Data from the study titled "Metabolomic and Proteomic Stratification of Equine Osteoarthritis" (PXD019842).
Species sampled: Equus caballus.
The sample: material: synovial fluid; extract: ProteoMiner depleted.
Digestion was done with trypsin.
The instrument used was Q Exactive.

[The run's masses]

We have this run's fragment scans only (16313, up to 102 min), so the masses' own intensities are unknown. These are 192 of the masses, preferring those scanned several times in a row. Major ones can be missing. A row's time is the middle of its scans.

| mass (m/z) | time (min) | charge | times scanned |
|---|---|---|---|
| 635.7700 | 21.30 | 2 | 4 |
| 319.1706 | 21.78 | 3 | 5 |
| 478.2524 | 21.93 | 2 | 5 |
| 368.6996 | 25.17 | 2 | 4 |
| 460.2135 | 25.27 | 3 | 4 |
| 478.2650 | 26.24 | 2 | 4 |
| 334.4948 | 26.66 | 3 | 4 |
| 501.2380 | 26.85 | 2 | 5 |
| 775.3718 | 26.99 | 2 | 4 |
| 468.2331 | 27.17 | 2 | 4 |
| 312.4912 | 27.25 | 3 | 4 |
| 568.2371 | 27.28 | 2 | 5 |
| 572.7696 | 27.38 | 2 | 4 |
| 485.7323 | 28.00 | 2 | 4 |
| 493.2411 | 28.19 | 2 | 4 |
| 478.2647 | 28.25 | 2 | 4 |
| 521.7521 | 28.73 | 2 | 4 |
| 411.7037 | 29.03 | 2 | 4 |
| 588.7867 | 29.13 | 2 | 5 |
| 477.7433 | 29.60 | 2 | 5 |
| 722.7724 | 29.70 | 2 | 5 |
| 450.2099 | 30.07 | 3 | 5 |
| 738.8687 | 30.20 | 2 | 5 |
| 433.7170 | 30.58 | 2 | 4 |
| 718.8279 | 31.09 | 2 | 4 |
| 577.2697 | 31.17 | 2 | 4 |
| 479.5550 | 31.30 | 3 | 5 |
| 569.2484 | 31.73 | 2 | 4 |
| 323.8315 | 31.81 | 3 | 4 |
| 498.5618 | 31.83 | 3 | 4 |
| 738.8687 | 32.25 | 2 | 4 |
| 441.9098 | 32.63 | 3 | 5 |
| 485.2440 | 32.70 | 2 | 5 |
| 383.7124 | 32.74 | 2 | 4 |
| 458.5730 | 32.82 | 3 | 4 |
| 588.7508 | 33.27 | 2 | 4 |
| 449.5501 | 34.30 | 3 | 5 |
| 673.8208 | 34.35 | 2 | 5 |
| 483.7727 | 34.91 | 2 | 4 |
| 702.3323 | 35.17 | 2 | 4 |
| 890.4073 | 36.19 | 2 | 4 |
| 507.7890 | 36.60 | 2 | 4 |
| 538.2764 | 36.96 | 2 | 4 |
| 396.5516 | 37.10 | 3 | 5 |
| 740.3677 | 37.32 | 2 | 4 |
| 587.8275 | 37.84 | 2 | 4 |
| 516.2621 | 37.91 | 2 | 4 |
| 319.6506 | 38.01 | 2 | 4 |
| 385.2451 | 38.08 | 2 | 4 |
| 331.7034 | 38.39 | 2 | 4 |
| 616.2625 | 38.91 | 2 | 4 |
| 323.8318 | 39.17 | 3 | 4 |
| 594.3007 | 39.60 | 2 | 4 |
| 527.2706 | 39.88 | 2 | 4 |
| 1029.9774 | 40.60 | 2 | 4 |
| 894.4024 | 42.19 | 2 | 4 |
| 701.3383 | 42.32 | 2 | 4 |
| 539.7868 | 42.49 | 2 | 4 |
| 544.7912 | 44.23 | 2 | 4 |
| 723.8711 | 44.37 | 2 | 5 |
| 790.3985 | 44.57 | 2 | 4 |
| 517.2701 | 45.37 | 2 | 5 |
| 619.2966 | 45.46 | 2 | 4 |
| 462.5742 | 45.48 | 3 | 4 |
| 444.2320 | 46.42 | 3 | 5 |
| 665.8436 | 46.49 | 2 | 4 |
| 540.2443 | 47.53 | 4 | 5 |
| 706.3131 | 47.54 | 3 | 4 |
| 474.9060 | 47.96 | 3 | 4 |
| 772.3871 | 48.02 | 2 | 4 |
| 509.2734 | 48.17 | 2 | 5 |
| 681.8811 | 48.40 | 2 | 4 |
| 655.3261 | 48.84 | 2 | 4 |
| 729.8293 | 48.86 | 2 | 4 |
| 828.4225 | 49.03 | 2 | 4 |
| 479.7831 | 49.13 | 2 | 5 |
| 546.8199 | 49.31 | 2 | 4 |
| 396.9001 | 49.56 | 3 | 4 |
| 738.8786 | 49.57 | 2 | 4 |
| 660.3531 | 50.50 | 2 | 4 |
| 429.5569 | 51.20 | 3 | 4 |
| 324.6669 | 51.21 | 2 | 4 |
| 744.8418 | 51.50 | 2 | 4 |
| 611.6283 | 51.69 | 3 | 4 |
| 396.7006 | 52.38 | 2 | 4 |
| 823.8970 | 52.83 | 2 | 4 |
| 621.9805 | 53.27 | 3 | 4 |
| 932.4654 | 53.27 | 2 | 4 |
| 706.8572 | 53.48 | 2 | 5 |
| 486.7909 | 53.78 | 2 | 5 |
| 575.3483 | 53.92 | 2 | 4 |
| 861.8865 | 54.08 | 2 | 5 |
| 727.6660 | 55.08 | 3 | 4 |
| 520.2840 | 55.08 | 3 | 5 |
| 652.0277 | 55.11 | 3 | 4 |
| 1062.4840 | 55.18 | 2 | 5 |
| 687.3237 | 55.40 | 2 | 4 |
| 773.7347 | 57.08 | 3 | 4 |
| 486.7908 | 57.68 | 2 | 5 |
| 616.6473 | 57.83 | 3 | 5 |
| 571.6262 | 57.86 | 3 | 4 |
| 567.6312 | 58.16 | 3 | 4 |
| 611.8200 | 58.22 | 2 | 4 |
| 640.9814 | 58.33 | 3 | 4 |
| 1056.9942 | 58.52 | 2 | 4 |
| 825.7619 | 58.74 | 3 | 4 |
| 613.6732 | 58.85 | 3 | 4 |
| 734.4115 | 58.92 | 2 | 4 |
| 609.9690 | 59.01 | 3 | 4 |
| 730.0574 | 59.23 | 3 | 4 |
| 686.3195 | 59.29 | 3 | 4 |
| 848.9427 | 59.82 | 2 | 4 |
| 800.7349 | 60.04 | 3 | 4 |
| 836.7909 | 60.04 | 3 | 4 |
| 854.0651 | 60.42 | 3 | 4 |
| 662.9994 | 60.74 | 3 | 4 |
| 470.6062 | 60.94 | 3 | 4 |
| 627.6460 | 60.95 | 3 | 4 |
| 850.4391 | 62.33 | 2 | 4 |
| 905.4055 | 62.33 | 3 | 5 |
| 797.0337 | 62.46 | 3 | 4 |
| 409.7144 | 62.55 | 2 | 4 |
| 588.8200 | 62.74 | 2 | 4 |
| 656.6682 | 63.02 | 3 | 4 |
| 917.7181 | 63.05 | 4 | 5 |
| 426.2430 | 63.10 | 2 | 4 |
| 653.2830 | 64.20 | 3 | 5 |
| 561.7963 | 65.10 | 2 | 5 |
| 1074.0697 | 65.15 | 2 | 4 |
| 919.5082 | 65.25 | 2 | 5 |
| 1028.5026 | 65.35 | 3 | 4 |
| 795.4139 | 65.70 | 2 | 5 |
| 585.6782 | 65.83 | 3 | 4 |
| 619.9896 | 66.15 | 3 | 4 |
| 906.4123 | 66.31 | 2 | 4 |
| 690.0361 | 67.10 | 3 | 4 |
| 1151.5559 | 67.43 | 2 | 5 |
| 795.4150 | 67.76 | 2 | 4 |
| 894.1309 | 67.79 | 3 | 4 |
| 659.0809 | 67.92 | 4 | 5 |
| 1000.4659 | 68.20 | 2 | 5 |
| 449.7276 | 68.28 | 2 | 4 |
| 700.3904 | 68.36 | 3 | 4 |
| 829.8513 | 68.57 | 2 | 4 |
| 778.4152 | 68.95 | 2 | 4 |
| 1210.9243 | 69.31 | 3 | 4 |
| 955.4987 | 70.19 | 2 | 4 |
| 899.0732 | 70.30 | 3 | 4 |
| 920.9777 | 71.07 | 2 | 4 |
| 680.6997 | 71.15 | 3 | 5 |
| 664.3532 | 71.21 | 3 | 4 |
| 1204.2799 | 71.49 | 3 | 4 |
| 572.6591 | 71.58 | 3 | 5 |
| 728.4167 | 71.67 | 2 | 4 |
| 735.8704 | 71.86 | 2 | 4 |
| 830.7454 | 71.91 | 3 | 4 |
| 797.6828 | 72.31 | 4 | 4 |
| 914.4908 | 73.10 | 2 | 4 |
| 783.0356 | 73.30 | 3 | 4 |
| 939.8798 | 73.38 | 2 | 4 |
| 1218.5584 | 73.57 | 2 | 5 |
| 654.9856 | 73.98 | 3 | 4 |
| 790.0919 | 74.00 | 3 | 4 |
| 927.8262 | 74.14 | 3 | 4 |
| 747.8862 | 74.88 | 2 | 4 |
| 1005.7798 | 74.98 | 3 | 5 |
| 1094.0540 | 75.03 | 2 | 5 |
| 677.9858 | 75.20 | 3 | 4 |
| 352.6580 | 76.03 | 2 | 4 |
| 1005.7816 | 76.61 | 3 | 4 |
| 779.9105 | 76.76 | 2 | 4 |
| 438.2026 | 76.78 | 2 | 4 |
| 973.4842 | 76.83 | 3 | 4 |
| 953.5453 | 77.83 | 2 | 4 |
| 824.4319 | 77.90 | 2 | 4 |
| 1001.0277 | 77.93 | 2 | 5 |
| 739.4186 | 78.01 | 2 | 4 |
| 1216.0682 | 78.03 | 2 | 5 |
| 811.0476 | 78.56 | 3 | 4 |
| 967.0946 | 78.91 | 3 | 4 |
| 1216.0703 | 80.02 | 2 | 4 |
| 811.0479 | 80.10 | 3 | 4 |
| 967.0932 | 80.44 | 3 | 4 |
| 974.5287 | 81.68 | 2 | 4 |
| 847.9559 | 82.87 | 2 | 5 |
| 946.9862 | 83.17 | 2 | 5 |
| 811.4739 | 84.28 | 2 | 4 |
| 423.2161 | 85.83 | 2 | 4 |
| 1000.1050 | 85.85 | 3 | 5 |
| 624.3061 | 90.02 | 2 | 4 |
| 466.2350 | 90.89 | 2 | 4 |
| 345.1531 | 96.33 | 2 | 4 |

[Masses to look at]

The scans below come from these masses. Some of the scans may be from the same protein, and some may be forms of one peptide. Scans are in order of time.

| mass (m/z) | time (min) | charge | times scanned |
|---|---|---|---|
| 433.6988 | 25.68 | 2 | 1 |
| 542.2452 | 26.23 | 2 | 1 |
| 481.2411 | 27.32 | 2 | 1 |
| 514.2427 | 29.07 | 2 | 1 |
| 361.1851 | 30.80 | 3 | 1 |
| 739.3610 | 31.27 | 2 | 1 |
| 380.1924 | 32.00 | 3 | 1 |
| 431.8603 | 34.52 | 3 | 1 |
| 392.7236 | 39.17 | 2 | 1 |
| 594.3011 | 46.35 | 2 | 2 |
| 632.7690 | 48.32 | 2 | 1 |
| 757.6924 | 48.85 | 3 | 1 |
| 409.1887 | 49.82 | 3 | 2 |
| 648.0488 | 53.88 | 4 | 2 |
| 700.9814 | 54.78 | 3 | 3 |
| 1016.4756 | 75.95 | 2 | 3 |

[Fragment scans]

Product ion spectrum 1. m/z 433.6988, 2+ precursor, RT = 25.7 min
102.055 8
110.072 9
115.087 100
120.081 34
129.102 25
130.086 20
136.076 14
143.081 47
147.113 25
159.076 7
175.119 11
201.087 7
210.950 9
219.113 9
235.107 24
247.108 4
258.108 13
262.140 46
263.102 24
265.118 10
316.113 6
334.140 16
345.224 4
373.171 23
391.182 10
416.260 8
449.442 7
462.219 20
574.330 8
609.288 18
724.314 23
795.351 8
Possible identities: {"AADFAEDK": 0.99}
Protein: Albumin (ALB, P35747)
Peak identities: imm(E) (102.055), a2 (115.087), imm(F) (120.081), y1-H2O (129.102), y1-NH3 (130.086), b2 (143.081), y1 (147.113), int(AE) (201.087), int(FA) (219.113), int(DF-CO) (235.107), b3 (258.108), y2 (262.140), int(DF) (263.102), int(AED) (316.113), int(ADF) (334.140), y3-H2O (373.171), y3 (391.182), y4 (462.219), y5 (609.288), y6 (724.314), y7 (795.351)

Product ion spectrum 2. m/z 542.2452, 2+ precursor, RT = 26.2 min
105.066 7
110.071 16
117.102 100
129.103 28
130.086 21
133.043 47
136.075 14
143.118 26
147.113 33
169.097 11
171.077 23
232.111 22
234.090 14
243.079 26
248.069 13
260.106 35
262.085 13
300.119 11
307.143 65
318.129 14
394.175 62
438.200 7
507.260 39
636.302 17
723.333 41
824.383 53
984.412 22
Possible identities: {"VC[Carbamidomethyl]TSELSC[Carbamidomethyl]K": 0.99}
Protein: SMB domain-containing protein (F6VTD3)
Peak identities: y1-H2O (129.103), y1-NH3 (130.086), imm(C(cam)) (133.043), y1 (147.113), a2 (232.111), int(C[Carbamidomethyl]T-CO) (234.090), int(SC[Carbamidomethyl]) (248.069), b2 (260.106), int(C[Carbamidomethyl]T) (262.085), int(TSE-H2O) (300.119), y2 (307.143), int(TSE) (318.129), y3 (394.175), y4 (507.260), y5 (636.302), y6 (723.333), y7 (824.383), y8 (984.412)

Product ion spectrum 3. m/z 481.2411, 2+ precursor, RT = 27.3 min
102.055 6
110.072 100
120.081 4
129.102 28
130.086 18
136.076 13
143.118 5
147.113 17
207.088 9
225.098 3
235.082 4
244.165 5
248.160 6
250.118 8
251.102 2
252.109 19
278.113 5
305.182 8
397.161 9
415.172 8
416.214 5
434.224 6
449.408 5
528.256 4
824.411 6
Possible identities: {"HNYIEGTK": 0.99}
Protein: Cytosolic non-specific dipeptidase (CNDP2, F7B5P1)
Peak identities: imm(E) (102.055), imm(H) (110.072), y1-H2O (129.102), y1-NH3 (130.086), imm(Y) (136.076), y1 (147.113), b2-NH3 (235.082), y2 (248.160), int(NY-CO) (250.118), b2 (252.109), int(NY) (278.113), y3 (305.182), b3-H2O (397.161), b3 (415.172), y4-H2O (416.214), y4 (434.224), b4 (528.256), y7 (824.411)

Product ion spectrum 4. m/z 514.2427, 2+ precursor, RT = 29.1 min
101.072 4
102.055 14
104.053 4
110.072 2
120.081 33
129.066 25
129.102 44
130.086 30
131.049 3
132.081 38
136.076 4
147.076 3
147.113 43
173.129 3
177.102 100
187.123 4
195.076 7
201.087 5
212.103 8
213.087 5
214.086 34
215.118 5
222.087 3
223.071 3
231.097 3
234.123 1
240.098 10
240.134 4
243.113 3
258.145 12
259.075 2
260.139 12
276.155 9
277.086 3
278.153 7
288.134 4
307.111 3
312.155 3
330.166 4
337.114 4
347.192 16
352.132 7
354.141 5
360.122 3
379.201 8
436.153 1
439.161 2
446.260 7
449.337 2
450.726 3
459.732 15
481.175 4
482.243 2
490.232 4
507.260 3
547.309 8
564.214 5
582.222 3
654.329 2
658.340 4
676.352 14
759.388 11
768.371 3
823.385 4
Possible identities: {"[Carbamidomethyl]-FM[Oxidation]ETVAEK": 0.90}
Protein: Clusterin (CLU, Q29482)
Peak identities: imm(E) (102.055), imm(M) (104.053), imm(F) (120.081), y1-H2O (129.102), y1-NH3 (130.086), y1 (147.113), a1 (177.102), int(AE) (201.087), int(ET-H2O) (213.087), y4-NH3^2 (215.118), int(ET) (231.097), y2-H2O (258.145), int(M[Oxidation]E-H2O) (259.075), y2 (276.155), int(M[Oxidation]E) (277.086), b2-CH4SO (288.134), y3-NH3 (330.166), y3 (347.192), b2 (352.132), y4 (446.260), b3 (481.175), precursor-CH4SO^2 (482.243), y5 (547.309), b4-H2O (564.214), b4 (582.222), y6-H2O (658.340), y6 (676.352), y7-CH4SO (759.388), y7 (823.385)

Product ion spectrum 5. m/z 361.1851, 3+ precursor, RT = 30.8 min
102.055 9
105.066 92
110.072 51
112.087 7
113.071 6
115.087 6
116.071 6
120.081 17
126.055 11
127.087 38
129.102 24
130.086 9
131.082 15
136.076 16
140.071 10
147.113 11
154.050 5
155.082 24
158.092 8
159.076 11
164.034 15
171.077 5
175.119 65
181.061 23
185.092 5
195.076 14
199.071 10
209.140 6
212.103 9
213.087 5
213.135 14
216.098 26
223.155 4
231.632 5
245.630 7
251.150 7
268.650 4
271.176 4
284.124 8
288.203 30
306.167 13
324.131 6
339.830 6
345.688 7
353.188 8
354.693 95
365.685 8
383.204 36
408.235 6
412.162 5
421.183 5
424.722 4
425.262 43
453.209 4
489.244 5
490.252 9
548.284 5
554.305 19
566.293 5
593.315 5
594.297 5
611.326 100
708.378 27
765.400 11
Possible identities: {"SQTGPGEHLR": 0.99}
Protein: Thrombospondin-4 (THBS4, F7E0P3)
Peak identities: imm(E) (102.055), imm(H) (110.072), imm(R-NH3) (112.087), int(GP-CO) (127.087), int(TG-CO) (131.082), int(GP) (155.082), y1-NH3 (158.092), int(TG) (159.076), y1 (175.119), b2-NH3 (199.071), int(GPG) (212.103), y3^2 (213.135), b2 (216.098), int(HL-CO) (223.155), int(HL) (251.150), y4-H2O^2 (268.650), y2-NH3 (271.176), int(PGE) (284.124), y2 (288.203), y5^2 (306.167), int(GEH) (324.131), y6-H2O^2 (345.688), y6^2 (354.693), y7^2 (383.204), y3-NH3 (408.235), int(PGEH) (421.183), y8-H2O^2 (424.722), y3 (425.262), b5-H2O (453.209), y9-NH3^2 (489.244), y4 (554.305), y5-H2O (593.315), y5-NH3 (594.297), y5 (611.326), y6 (708.378), y7 (765.400)

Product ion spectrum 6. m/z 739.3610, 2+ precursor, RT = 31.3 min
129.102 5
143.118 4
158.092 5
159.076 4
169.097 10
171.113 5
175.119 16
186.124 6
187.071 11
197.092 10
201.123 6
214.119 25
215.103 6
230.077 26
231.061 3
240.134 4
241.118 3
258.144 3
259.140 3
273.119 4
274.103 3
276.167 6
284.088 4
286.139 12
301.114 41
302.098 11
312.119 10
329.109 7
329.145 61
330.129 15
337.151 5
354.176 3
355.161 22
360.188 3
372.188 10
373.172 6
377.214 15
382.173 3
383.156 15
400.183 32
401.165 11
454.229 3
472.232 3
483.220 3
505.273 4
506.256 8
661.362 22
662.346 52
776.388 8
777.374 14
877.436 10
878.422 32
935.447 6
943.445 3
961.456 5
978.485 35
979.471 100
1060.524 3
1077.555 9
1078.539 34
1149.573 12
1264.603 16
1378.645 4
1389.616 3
Possible identities: {"VNDAVTTDGVQ[Deamidated]TTR": 0.98}
Protein: Immmunoglobulin lambda light chain variable region (IGL, A0A0A1E532)
Peak identities: int(AV-CO) (143.118), y1-NH3 (158.092), int(DA-CO) (159.076), int(AV) (171.113), y1 (175.119), a2 (186.124), int(DA) (187.071), b2-NH3 (197.092), int(VT) (201.123), b2 (214.119), int(ND) (230.077), y2-NH3 (259.140), int(TDG) (274.103), y2 (276.167), int(DAV) (286.139), int(NDA) (301.114), b3-NH3 (312.119), b3 (329.145), y3-NH3 (360.188), a4 (372.188), int(TDGV) (373.172), y3 (377.214), b4-H2O (382.173), b4-NH3 (383.156), b4 (400.183), int(DGVQ[Deamidated]) (401.165), y4 (506.256), y6 (662.346), y7 (777.374), y8 (878.422), y9-H2O (961.456), y9 (979.471), y10-H2O (1060.524), y10 (1078.539), y11 (1149.573), y12 (1264.603), y13 (1378.645)

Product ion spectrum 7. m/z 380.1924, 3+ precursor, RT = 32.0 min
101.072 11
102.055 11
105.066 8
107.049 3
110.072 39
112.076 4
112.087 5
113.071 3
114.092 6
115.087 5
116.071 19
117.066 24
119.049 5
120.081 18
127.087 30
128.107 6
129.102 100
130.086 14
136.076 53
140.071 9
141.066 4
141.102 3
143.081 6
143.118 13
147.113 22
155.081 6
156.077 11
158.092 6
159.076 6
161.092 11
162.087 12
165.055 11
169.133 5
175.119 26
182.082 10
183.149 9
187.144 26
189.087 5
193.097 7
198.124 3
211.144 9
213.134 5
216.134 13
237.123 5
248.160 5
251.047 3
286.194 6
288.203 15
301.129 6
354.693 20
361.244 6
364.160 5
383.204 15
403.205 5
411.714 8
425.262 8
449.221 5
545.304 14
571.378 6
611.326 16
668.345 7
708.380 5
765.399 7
Relative to scan 5, the neutral mass is about 57.02 Da heavier. Shared peaks include that scan's y2, y3, y3^2, y5, y6, y6^2, y7 and y7^2.
Possible identities: {"[Carbamidomethyl]-SQTGPGEHLR": 0.70}
Protein: Thrombospondin-4 (THBS4, F7E0P3), if the peptide is right
Peak identities: imm(Q) (101.072), imm(E) (102.055), imm(H) (110.072), imm(R-NH3) (112.087), a1 (117.066), y1-NH3 (158.092), y1 (175.119), y3^2 (213.134), y2 (288.203), y6^2 (354.693), y7^2 (383.204), y3 (425.262), y5 (611.326), y6 (708.380), y7 (765.399)

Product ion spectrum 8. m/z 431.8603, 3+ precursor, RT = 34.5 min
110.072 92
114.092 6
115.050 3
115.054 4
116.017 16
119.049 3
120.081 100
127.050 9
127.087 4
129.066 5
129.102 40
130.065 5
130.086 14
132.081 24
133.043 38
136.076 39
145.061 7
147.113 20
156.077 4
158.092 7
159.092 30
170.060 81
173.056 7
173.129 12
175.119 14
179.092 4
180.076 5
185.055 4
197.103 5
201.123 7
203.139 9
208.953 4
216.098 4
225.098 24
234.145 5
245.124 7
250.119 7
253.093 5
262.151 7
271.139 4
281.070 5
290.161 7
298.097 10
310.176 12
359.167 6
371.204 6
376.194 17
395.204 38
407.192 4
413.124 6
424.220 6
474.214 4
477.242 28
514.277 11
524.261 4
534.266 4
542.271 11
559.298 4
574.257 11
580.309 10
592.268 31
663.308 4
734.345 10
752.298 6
Possible identities: {"HSLGFC[Carbamidomethyl]DTNSR": 0.99}
Protein: Complement C1q subcomponent subunit A (C1QA, A0A9L0RPF6)
Peak identities: imm(H) (110.072), imm(F) (120.081), imm(C(cam)) (133.043), y1-NH3 (158.092), int(SL-CO) (173.129), y1 (175.119), a2 (197.103), int(SL) (201.123), int(TN) (216.098), b2 (225.098), y2-NH3 (245.124), y2 (262.151), y3-NH3 (359.167), y3 (376.194), b4 (395.204), y4 (477.242), a5 (514.277), b5-H2O (524.261), b5 (542.271), y5-H2O (574.257), y5 (592.268), y6 (752.298)
Probably mixed in: DGGGASLAEYHSK, 3+, precursor 431.20. Ions: y1 (147.113), b2 (173.056), y2 (234.145), y3 (371.204), y4 (534.266), y5 (663.308), y6 (734.345)

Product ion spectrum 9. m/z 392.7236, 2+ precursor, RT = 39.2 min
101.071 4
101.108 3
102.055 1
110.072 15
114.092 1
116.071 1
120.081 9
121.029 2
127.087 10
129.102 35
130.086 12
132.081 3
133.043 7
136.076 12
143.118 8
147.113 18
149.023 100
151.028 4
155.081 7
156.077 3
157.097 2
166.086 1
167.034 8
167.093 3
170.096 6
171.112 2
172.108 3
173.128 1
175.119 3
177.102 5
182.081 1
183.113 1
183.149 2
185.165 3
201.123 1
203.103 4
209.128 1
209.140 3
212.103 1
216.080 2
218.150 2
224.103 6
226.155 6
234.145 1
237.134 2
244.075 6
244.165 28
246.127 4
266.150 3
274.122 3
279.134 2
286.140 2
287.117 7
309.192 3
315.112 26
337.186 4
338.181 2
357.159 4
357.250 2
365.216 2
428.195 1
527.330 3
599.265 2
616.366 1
Possible identities: {"[Delta:H(2)C(2)]-AGC[Carbamidomethyl]LIPK": 0.90}
Protein: a variant or close relative of Albumin (ALB, P35747)
Peak identities: imm(K) (101.108), a2 (127.087), y1-H2O (129.102), y1-NH3 (130.086), imm(C(cam)) (133.043), y1 (147.113), b2 (155.081), y2-H2O (226.155), y2 (244.165), a3 (287.117), b3 (315.112), y3 (357.250), b4 (428.195)

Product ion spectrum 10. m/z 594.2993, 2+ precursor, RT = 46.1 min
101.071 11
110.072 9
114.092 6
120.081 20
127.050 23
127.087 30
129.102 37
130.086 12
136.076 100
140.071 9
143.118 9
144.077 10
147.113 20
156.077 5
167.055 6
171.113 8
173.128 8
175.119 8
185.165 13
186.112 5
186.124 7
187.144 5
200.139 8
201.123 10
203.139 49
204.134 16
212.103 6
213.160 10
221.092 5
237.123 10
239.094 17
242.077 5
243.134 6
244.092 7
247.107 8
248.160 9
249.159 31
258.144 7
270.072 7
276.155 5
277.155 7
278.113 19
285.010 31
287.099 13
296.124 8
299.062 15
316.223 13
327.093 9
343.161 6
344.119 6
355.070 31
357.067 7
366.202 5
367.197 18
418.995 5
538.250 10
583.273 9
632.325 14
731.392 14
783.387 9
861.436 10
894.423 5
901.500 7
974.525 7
Possible identities: {"GNDGLVDQLEK": 0.99}
Protein: Serpin family D member 1 (SERPIND1, F7BM31)
Peak identities: imm(Q) (101.071), y1-H2O (129.102), y1-NH3 (130.086), a2 (144.077), y1 (147.113), y2-H2O (258.144), b3-NH3 (270.072), y2 (276.155), b3 (287.099), b4-NH3 (327.093), b4 (344.119), y6^2 (366.202), y5 (632.325), y6 (731.392), b9-H2O (894.423), y8 (901.500)

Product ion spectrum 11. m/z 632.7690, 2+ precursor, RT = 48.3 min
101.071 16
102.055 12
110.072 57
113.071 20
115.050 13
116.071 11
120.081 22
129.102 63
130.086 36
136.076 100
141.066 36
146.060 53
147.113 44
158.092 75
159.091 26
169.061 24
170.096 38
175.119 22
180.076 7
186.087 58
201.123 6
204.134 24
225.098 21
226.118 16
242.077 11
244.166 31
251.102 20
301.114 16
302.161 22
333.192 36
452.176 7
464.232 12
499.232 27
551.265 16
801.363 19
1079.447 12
Possible identities: {"NADYSYSMWK": 0.99}
Protein: Complement C5 (C5, A0A9L0RMF3)
Peak identities: y1-H2O (129.102), y1-NH3 (130.086), imm(Y) (136.076), y1 (147.113), a2 (158.092), imm(W) (159.091), b2-NH3 (169.061), b2 (186.087), int(YS) (251.102), b3 (301.114), y2 (333.192), y3 (464.232), y4 (551.265), y6 (801.363), y8 (1079.447)

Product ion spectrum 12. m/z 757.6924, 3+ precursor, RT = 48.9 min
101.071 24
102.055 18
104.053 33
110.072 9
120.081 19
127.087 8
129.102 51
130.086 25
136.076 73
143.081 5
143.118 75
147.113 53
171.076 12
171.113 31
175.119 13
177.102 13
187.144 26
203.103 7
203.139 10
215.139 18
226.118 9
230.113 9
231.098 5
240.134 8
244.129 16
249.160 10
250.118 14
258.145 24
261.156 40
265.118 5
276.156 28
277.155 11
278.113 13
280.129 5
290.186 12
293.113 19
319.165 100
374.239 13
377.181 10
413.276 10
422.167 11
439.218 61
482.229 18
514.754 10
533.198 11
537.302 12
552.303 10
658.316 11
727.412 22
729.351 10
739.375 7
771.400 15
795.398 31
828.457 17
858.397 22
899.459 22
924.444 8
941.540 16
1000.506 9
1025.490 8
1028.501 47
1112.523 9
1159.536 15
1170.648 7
Possible identities: {"AVSDRELQEMSTQ[Deamidated]GSNYINK": 0.95, "AVSDRELQEMSTQGSN[Deamidated]YINK": 0.05}
Protein: Clusterin (CLU, Q29482)
Peak identities under the best match: imm(Q) (101.071), imm(E) (102.055), imm(M) (104.053), y1-H2O (129.102), y1-NH3 (130.086), imm(Y) (136.076), a2 (143.118), y1 (147.113), b2 (171.113), int(TQ[Deamidated]-CO) (203.103), int(TQ[Deamidated]) (231.098), b3-H2O (240.134), y2-NH3 (244.129), int(YI-CO) (249.160), int(NY-CO) (250.118), b3 (258.145), y2 (261.156), int(YI) (277.155), int(NY) (278.113), y3 (374.239), int(GSNY) (422.167), b9^2 (514.754), y4 (537.302), b6 (658.316), b7 (771.400), y7 (795.398), b8 (899.459), y8 (924.444), a9 (1000.506), y9 (1025.490), b9 (1028.501), y10 (1112.523), b10 (1159.536)

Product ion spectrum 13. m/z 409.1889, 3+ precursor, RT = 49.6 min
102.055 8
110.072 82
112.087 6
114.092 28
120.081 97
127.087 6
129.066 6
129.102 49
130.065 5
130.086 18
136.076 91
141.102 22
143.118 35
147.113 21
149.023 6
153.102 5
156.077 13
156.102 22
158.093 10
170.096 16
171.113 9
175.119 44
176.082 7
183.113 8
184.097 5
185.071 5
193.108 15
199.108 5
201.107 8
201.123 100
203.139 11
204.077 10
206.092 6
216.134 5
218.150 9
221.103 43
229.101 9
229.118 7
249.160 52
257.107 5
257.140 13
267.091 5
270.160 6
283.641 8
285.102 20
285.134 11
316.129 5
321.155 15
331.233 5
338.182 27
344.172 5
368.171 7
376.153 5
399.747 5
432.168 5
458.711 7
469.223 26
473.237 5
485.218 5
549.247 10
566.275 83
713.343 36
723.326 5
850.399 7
Possible identities: {"N[Deamidated]IM[Oxidation]HFPMYR": 0.95}
Protein: Clusterin (CLU, Q29482)
Peak identities: imm(H) (110.072), imm(R-NH3) (112.087), imm(F) (120.081), imm(Y) (136.076), y1-NH3 (158.093), y1 (175.119), int(PM-CO) (201.107), a2 (201.123), int(PM) (229.101), b2 (229.118), b4^2 (257.107), int(HF-CO) (257.140), y4^2 (283.641), int(M[Oxidation]H) (285.102), int(HF) (285.134), y2-NH3 (321.155), y2 (338.182), b3 (376.153), int(M[Oxidation]HF) (432.168), y3 (469.223), y4-NH3 (549.247), y4 (566.275), y5 (713.343), y6 (850.399)

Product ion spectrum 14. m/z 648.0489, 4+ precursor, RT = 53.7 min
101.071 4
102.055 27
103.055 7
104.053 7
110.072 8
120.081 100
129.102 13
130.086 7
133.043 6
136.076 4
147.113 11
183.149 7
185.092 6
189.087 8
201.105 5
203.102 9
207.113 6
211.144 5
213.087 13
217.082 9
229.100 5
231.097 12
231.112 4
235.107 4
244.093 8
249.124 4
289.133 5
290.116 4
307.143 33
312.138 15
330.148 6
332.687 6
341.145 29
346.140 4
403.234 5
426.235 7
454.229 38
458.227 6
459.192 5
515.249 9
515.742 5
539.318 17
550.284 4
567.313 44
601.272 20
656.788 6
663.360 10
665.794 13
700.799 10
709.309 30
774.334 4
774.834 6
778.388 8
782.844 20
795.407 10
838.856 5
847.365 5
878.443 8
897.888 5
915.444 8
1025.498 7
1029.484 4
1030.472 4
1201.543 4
Possible identities: {"LPDQLPMTEFSEGDNHDRTVC[Carbamidomethyl]K": 0.98}
Protein: Clusterin (CLU, Q29482)
Peak identities: imm(Q) (101.071), imm(E) (102.055), imm(M) (104.053), imm(H) (110.072), imm(F) (120.081), y1-H2O (129.102), y1-NH3 (130.086), imm(C(cam)) (133.043), y1 (147.113), a2 (183.149), int(PD-CO) (185.092), int(SE-CO) (189.087), int(PM-CO) (201.105), int(TE-CO) (203.102), int(FS-CO) (207.113), b2 (211.144), int(PD) (213.087), int(SE) (217.082), int(PM) (229.100), int(TE) (231.097), int(FS) (235.107), int(DQ) (244.093), y2-H2O (289.133), y2-NH3 (290.116), y2 (307.143), int(PMT-H2O) (312.138), int(PMT) (330.148), int(PDQ) (341.145), a4 (426.235), b4 (454.229), y7^2 (458.227), int(PMTE) (459.192), y8^2 (515.249), a5 (539.318), b5-NH3 (550.284), b5 (567.313), y10^2 (601.272), y11-H2O^2 (656.788), y5 (663.360), y11^2 (665.794), y12-NH3^2 (700.799), y12^2 (709.309), y13-NH3^2 (774.334), y13-NH3^2 iso1 (774.834), y6 (778.388), y13^2 (782.844), b7 (795.407), y14-NH3^2 (838.856), y14^2 (847.365), b8-H2O (878.443), y15^2 (897.888), y7 (915.444), b9 (1025.498), y8 (1029.484), y10 (1201.543)

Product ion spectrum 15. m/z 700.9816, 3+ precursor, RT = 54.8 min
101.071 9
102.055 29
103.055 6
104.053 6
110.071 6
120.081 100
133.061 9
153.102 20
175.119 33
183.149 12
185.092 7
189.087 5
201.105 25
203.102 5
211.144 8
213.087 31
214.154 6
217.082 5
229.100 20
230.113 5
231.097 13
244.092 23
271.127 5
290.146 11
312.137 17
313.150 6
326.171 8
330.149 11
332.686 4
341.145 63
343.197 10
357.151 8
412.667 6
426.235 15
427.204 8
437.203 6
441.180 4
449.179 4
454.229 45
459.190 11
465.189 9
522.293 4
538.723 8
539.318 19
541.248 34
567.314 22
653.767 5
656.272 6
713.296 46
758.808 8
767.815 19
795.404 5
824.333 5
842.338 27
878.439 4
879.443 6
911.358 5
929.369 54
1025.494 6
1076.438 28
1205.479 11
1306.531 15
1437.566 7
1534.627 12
Against scan 14, this peptide measures about 488.24 Da lighter. Shared peaks include scan 14's b2, b4, b5, b7 and b9. Moved by the same mass, divided by the ion's charge: scan 14's y5 to 175.119 (y1 here), y6 to 290.146 (y2 here), y7 to 427.204 (y3 here), y8 to 541.248 (y4 here), y8^2 to 271.127 (y4^2 here).
Possible identities: {"LPDQLPMTEFSEGDNHDR": 0.99}
Protein: Clusterin (CLU, Q29482)
Peak identities: imm(Q) (101.071), imm(E) (102.055), imm(M) (104.053), imm(H) (110.071), imm(F) (120.081), y1 (175.119), a2 (183.149), int(PD-CO) (185.092), int(SE-CO) (189.087), int(PM-CO) (201.105), int(TE-CO) (203.102), b2 (211.144), int(PD) (213.087), int(SE) (217.082), int(PM) (229.100), int(TE) (231.097), int(DQ) (244.092), y4^2 (271.127), y2 (290.146), int(PMT-H2O) (312.137), b3 (326.171), int(PMT) (330.149), int(PDQ) (341.145), y6^2 (357.151), y7-H2O^2 (412.667), a4 (426.235), y3 (427.204), b4-NH3 (437.203), b4 (454.229), int(PMTE) (459.190), y8^2 (465.189), y9^2 (538.723), a5 (539.318), y4 (541.248), b5 (567.314), y11^2 (653.767), y5 (656.272), y6 (713.296), y13-H2O^2 (758.808), y13^2 (767.815), b7 (795.404), y7-H2O (824.333), y7 (842.338), b8-H2O (878.439), y8-H2O (911.358), y8 (929.369), b9 (1025.494), y9 (1076.438), y10 (1205.479), y11 (1306.531), y12 (1437.566), y13 (1534.627)

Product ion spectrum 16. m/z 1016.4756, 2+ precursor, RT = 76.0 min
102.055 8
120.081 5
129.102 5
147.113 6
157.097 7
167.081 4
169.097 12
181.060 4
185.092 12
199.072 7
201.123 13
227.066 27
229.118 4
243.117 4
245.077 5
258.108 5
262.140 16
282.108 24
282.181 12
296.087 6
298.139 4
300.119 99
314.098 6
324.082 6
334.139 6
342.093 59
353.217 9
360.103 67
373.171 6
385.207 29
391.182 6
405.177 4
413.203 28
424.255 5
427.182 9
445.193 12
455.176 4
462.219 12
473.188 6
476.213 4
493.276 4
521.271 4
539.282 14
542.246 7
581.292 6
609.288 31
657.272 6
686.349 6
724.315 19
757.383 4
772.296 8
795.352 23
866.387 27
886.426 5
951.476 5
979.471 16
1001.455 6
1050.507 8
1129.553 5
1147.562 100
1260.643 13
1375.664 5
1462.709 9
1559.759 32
Relative to scan 1, this peptide measures about 1165.55 Da heavier. The peaks in common include that scan's y1, y2, y3, y4, y5, y6 and y7.
Possible identities: {"EDDLPSDLPALAADFAEDK": 0.99}
Protein: Albumin (ALB, P35747)
Peak identities: a1 (102.055), imm(F) (120.081), y1-H2O (129.102), y1 (147.113), int(PS-CO) (157.097), int(PS-H2O) (167.081), int(PA) (169.097), int(PS) (185.092), int(DL-CO) (201.123), b2-H2O (227.066), int(DL) (229.118), b2 (245.077), int(AAD) (258.108), y2 (262.140), int(PSD-H2O) (282.108), int(LPA) (282.181), int(PSD) (300.119), int(ADF) (334.139), b3-H2O (342.093), int(PALA) (353.217), b3 (360.103), y3-H2O (373.171), y3 (391.182), int(AADF) (405.177), int(DLPS) (413.203), int(PALAA) (424.255), y4-NH3 (445.193), b4-H2O (455.176), y4 (462.219), b4 (473.188), int(PALAAD) (539.282), int(PSDLPA) (581.292), y5 (609.288), b6 (657.272), y6 (724.315), b7 (772.296), y7 (795.352), y8 (866.387), y9 (979.471), y10 (1050.507), y11-H2O (1129.553), y11 (1147.562), y12 (1260.643), y13 (1375.664), y14 (1462.709), y15 (1559.759)

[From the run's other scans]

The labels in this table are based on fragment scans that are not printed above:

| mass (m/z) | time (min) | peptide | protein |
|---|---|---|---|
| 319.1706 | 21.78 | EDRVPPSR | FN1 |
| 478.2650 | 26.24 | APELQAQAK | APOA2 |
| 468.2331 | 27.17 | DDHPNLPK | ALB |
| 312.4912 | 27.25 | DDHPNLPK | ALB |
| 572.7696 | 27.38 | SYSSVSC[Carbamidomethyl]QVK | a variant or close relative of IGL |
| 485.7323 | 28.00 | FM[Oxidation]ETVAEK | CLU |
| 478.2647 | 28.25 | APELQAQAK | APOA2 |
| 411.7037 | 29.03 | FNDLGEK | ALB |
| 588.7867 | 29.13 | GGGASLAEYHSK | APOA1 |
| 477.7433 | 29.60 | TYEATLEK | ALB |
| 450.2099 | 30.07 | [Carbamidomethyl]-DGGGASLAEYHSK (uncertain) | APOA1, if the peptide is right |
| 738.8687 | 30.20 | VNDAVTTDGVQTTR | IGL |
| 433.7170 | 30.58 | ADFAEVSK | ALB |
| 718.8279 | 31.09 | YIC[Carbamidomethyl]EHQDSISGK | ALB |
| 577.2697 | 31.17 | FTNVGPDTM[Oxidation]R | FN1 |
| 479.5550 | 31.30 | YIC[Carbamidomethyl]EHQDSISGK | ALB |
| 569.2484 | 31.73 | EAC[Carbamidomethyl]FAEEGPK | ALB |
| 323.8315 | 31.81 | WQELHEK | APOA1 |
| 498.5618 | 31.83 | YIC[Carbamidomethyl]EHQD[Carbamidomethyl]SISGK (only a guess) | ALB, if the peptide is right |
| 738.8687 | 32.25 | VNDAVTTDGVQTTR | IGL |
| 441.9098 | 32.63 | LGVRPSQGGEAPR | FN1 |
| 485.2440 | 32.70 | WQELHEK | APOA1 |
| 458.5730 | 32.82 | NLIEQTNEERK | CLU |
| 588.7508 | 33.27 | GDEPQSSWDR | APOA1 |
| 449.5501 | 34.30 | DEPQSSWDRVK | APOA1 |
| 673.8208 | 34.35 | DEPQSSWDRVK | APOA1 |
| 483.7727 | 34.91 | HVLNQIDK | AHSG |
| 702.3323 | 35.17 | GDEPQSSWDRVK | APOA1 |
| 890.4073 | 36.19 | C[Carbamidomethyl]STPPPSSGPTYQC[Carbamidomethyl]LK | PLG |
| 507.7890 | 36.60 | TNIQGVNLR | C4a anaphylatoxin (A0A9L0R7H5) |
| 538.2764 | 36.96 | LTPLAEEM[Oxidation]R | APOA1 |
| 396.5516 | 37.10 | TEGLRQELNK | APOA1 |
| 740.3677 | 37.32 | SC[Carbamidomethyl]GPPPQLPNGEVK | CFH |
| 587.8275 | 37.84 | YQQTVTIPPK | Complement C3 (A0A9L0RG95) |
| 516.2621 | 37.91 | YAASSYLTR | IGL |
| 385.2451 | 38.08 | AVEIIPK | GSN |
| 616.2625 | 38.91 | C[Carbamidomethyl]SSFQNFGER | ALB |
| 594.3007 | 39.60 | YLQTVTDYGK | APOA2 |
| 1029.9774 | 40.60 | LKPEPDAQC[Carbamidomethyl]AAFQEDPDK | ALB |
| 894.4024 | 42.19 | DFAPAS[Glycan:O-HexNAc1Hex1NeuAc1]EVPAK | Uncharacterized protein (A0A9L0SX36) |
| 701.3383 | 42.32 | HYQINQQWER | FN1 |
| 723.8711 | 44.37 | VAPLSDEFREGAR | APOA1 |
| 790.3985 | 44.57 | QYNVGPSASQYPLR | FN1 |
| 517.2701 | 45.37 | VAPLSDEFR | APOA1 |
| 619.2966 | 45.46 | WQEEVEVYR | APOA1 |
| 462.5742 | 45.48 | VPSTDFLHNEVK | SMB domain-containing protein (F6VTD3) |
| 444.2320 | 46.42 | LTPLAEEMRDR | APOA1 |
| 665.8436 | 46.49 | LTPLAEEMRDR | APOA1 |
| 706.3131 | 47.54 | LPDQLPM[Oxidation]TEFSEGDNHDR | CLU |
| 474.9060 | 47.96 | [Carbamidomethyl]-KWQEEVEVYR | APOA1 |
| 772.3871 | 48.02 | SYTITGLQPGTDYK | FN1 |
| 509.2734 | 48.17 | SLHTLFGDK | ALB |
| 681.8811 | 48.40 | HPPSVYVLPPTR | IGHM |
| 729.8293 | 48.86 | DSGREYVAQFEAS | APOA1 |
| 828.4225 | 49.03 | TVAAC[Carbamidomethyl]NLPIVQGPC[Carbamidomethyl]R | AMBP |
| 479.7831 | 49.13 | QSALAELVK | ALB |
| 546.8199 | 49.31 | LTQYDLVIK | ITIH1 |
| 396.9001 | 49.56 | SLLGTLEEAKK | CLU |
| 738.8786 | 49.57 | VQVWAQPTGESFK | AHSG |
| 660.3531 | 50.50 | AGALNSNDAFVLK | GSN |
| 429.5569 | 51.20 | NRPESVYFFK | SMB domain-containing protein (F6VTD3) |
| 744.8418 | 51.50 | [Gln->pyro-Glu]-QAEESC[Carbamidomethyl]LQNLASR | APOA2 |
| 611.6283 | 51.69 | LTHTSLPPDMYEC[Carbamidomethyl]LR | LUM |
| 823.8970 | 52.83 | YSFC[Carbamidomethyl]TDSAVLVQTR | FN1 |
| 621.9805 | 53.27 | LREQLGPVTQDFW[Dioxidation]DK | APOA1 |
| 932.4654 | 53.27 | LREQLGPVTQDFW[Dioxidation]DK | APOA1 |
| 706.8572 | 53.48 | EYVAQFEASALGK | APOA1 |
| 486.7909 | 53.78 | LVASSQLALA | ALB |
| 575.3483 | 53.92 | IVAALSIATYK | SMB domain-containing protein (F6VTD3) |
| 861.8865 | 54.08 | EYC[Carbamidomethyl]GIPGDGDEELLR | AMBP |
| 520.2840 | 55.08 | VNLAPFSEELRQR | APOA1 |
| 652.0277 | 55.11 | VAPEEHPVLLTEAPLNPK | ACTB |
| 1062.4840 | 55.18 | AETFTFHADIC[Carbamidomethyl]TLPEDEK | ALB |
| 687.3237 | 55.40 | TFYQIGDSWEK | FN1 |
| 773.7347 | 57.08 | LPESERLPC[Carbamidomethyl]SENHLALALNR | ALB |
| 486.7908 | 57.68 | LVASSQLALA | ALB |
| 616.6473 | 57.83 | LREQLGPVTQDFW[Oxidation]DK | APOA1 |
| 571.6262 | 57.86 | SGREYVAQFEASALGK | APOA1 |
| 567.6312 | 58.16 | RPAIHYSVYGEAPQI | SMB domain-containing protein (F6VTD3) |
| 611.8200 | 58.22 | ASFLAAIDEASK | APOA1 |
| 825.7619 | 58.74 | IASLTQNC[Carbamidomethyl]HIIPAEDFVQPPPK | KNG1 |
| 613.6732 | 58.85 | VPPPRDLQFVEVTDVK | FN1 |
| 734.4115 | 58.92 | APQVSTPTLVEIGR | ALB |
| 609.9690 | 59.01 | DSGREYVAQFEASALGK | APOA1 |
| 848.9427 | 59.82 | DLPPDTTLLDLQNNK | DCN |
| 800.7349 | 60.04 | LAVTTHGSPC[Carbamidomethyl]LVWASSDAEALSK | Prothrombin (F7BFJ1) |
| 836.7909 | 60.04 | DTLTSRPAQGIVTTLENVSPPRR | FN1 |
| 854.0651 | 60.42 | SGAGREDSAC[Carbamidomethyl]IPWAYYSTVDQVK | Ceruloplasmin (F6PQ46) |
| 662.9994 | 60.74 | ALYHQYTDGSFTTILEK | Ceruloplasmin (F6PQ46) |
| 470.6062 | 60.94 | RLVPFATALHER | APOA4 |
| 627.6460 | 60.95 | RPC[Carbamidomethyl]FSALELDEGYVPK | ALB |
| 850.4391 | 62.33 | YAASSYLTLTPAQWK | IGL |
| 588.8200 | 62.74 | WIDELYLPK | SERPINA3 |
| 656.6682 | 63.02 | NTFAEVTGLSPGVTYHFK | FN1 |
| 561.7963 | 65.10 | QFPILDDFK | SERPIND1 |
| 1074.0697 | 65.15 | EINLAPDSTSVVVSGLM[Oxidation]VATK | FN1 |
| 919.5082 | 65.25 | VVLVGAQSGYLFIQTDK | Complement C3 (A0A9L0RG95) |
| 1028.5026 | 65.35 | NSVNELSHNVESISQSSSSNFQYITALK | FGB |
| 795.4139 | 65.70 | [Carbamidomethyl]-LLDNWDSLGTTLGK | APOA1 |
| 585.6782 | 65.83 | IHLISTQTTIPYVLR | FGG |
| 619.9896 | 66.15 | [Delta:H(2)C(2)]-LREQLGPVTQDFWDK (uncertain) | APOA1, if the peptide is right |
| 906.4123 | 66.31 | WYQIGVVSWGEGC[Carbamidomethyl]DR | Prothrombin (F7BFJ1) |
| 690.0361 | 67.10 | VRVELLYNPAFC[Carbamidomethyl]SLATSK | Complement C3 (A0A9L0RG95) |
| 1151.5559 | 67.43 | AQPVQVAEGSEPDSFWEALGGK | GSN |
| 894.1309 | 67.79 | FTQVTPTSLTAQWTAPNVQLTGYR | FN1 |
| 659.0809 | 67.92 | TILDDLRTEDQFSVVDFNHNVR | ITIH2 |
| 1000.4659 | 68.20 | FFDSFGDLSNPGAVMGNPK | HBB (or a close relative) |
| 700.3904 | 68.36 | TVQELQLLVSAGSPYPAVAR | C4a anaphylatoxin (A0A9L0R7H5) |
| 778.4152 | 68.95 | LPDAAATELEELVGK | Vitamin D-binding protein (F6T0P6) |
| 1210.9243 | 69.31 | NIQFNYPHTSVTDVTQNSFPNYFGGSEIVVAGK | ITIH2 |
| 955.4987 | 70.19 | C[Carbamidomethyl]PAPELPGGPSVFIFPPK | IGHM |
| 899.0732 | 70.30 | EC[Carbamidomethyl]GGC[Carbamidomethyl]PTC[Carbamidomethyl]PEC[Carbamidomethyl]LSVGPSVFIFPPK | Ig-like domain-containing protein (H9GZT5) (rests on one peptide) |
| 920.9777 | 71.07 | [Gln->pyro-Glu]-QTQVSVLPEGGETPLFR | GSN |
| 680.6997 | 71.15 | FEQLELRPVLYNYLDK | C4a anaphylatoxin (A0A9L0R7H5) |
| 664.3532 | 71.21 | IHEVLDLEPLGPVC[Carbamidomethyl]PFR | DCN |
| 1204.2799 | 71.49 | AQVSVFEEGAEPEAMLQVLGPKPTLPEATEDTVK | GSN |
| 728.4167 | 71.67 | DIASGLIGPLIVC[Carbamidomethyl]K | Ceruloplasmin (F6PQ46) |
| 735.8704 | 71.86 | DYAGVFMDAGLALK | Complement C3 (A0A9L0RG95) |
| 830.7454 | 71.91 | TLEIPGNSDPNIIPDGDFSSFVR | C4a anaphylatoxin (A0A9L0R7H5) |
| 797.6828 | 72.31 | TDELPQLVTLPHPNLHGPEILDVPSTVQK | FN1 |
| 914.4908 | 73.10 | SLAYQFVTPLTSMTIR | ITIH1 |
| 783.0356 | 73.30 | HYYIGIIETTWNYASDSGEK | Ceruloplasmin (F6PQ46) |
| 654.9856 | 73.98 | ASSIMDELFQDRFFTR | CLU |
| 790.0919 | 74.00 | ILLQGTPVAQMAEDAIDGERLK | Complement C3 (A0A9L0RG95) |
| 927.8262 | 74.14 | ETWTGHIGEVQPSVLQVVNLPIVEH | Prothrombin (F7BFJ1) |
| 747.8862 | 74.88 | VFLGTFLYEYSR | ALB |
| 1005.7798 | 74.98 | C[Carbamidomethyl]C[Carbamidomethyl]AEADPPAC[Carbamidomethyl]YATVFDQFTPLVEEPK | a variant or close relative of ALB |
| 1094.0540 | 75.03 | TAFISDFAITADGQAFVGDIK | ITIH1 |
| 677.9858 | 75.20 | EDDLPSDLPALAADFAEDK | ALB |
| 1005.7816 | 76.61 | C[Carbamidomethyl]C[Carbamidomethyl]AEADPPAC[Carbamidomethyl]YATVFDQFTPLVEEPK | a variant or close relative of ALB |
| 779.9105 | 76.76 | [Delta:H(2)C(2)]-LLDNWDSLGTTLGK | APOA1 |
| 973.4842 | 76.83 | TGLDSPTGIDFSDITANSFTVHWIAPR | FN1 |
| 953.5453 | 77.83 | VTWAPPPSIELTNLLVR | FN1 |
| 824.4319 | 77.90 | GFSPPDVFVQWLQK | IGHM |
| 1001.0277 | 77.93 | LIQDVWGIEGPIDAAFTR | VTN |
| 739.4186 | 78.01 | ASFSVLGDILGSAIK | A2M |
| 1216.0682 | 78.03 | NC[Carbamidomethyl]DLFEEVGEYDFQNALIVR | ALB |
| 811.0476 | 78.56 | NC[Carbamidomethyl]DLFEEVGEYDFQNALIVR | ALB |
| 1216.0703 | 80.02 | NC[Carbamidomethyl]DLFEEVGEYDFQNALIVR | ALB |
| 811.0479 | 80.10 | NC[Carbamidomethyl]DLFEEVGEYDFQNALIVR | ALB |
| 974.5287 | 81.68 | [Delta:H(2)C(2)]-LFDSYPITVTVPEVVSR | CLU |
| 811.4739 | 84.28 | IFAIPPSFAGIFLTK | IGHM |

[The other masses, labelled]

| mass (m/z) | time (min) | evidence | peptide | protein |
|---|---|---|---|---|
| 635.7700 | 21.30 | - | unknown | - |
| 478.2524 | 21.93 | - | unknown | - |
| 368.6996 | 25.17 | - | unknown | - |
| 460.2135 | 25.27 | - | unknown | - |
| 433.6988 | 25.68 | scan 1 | AADFAEDK | ALB |
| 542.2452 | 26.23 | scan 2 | VC[Carbamidomethyl]TSELSC[Carbamidomethyl]K | SMB domain-containing protein (F6VTD3) |
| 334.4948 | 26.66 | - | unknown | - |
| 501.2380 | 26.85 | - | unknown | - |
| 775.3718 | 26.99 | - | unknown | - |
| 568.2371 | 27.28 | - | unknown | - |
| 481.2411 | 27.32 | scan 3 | HNYIEGTK | CNDP2 |
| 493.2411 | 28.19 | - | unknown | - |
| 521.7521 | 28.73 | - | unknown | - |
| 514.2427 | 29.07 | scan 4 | [Carbamidomethyl]-FM[Oxidation]ETVAEK | CLU |
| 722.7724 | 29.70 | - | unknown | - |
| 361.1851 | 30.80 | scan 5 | SQTGPGEHLR | THBS4 |
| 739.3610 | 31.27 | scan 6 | VNDAVTTDGVQ[Deamidated]TTR | IGL |
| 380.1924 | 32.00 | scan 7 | [Carbamidomethyl]-SQTGPGEHLR (uncertain) | THBS4, if the peptide is right |
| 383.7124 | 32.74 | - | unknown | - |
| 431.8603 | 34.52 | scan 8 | HSLGFC[Carbamidomethyl]DTNSR | C1QA |
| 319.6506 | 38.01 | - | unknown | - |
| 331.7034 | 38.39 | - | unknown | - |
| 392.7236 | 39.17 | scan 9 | [Delta:H(2)C(2)]-AGC[Carbamidomethyl]LIPK | a variant or close relative of ALB |
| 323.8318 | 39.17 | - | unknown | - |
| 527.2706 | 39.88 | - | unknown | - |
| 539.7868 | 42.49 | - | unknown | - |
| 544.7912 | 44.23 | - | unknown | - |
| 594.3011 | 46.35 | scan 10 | GNDGLVDQLEK | SERPIND1 |
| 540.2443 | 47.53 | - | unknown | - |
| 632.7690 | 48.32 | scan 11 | NADYSYSMWK | Complement C5 (A0A9L0RMF3) |
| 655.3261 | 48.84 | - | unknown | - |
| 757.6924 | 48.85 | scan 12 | AVSDRELQEMSTQ[Deamidated]GSNYINK (site uncertain) | CLU |
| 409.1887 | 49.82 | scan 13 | N[Deamidated]IM[Oxidation]HFPMYR | CLU |
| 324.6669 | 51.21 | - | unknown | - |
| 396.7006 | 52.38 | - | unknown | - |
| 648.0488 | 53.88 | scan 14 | LPDQLPMTEFSEGDNHDRTVC[Carbamidomethyl]K | CLU |
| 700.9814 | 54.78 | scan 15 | LPDQLPMTEFSEGDNHDR | CLU |
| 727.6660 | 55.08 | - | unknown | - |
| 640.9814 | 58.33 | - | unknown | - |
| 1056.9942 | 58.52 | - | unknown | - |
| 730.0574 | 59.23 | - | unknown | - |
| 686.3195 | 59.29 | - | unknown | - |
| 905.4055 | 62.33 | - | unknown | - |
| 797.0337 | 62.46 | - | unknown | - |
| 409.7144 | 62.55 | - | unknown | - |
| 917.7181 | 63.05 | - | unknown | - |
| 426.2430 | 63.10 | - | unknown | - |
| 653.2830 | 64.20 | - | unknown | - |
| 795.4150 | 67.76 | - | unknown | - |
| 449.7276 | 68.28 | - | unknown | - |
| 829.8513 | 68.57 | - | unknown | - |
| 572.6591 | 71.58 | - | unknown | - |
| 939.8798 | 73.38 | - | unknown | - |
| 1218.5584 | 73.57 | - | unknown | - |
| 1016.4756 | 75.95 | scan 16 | EDDLPSDLPALAADFAEDK | ALB |
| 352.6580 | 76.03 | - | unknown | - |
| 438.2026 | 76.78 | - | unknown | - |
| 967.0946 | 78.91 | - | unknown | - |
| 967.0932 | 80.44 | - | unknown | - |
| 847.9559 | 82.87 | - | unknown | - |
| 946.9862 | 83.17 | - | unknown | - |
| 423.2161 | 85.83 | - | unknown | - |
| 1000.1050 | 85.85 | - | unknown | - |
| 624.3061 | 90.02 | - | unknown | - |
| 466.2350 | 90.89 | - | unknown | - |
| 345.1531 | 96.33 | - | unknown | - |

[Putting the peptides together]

- Scans 1, 9 and 16: 3 peptides of Albumin (ALB, P35747) or of its close relatives.
- Scans 4, 12, 13, 14 and 15: 5 peptides of Clusterin (CLU, Q29482). These scans cover residues 24-43, 228-236, 265-286 and 430-437 of its 449 residues.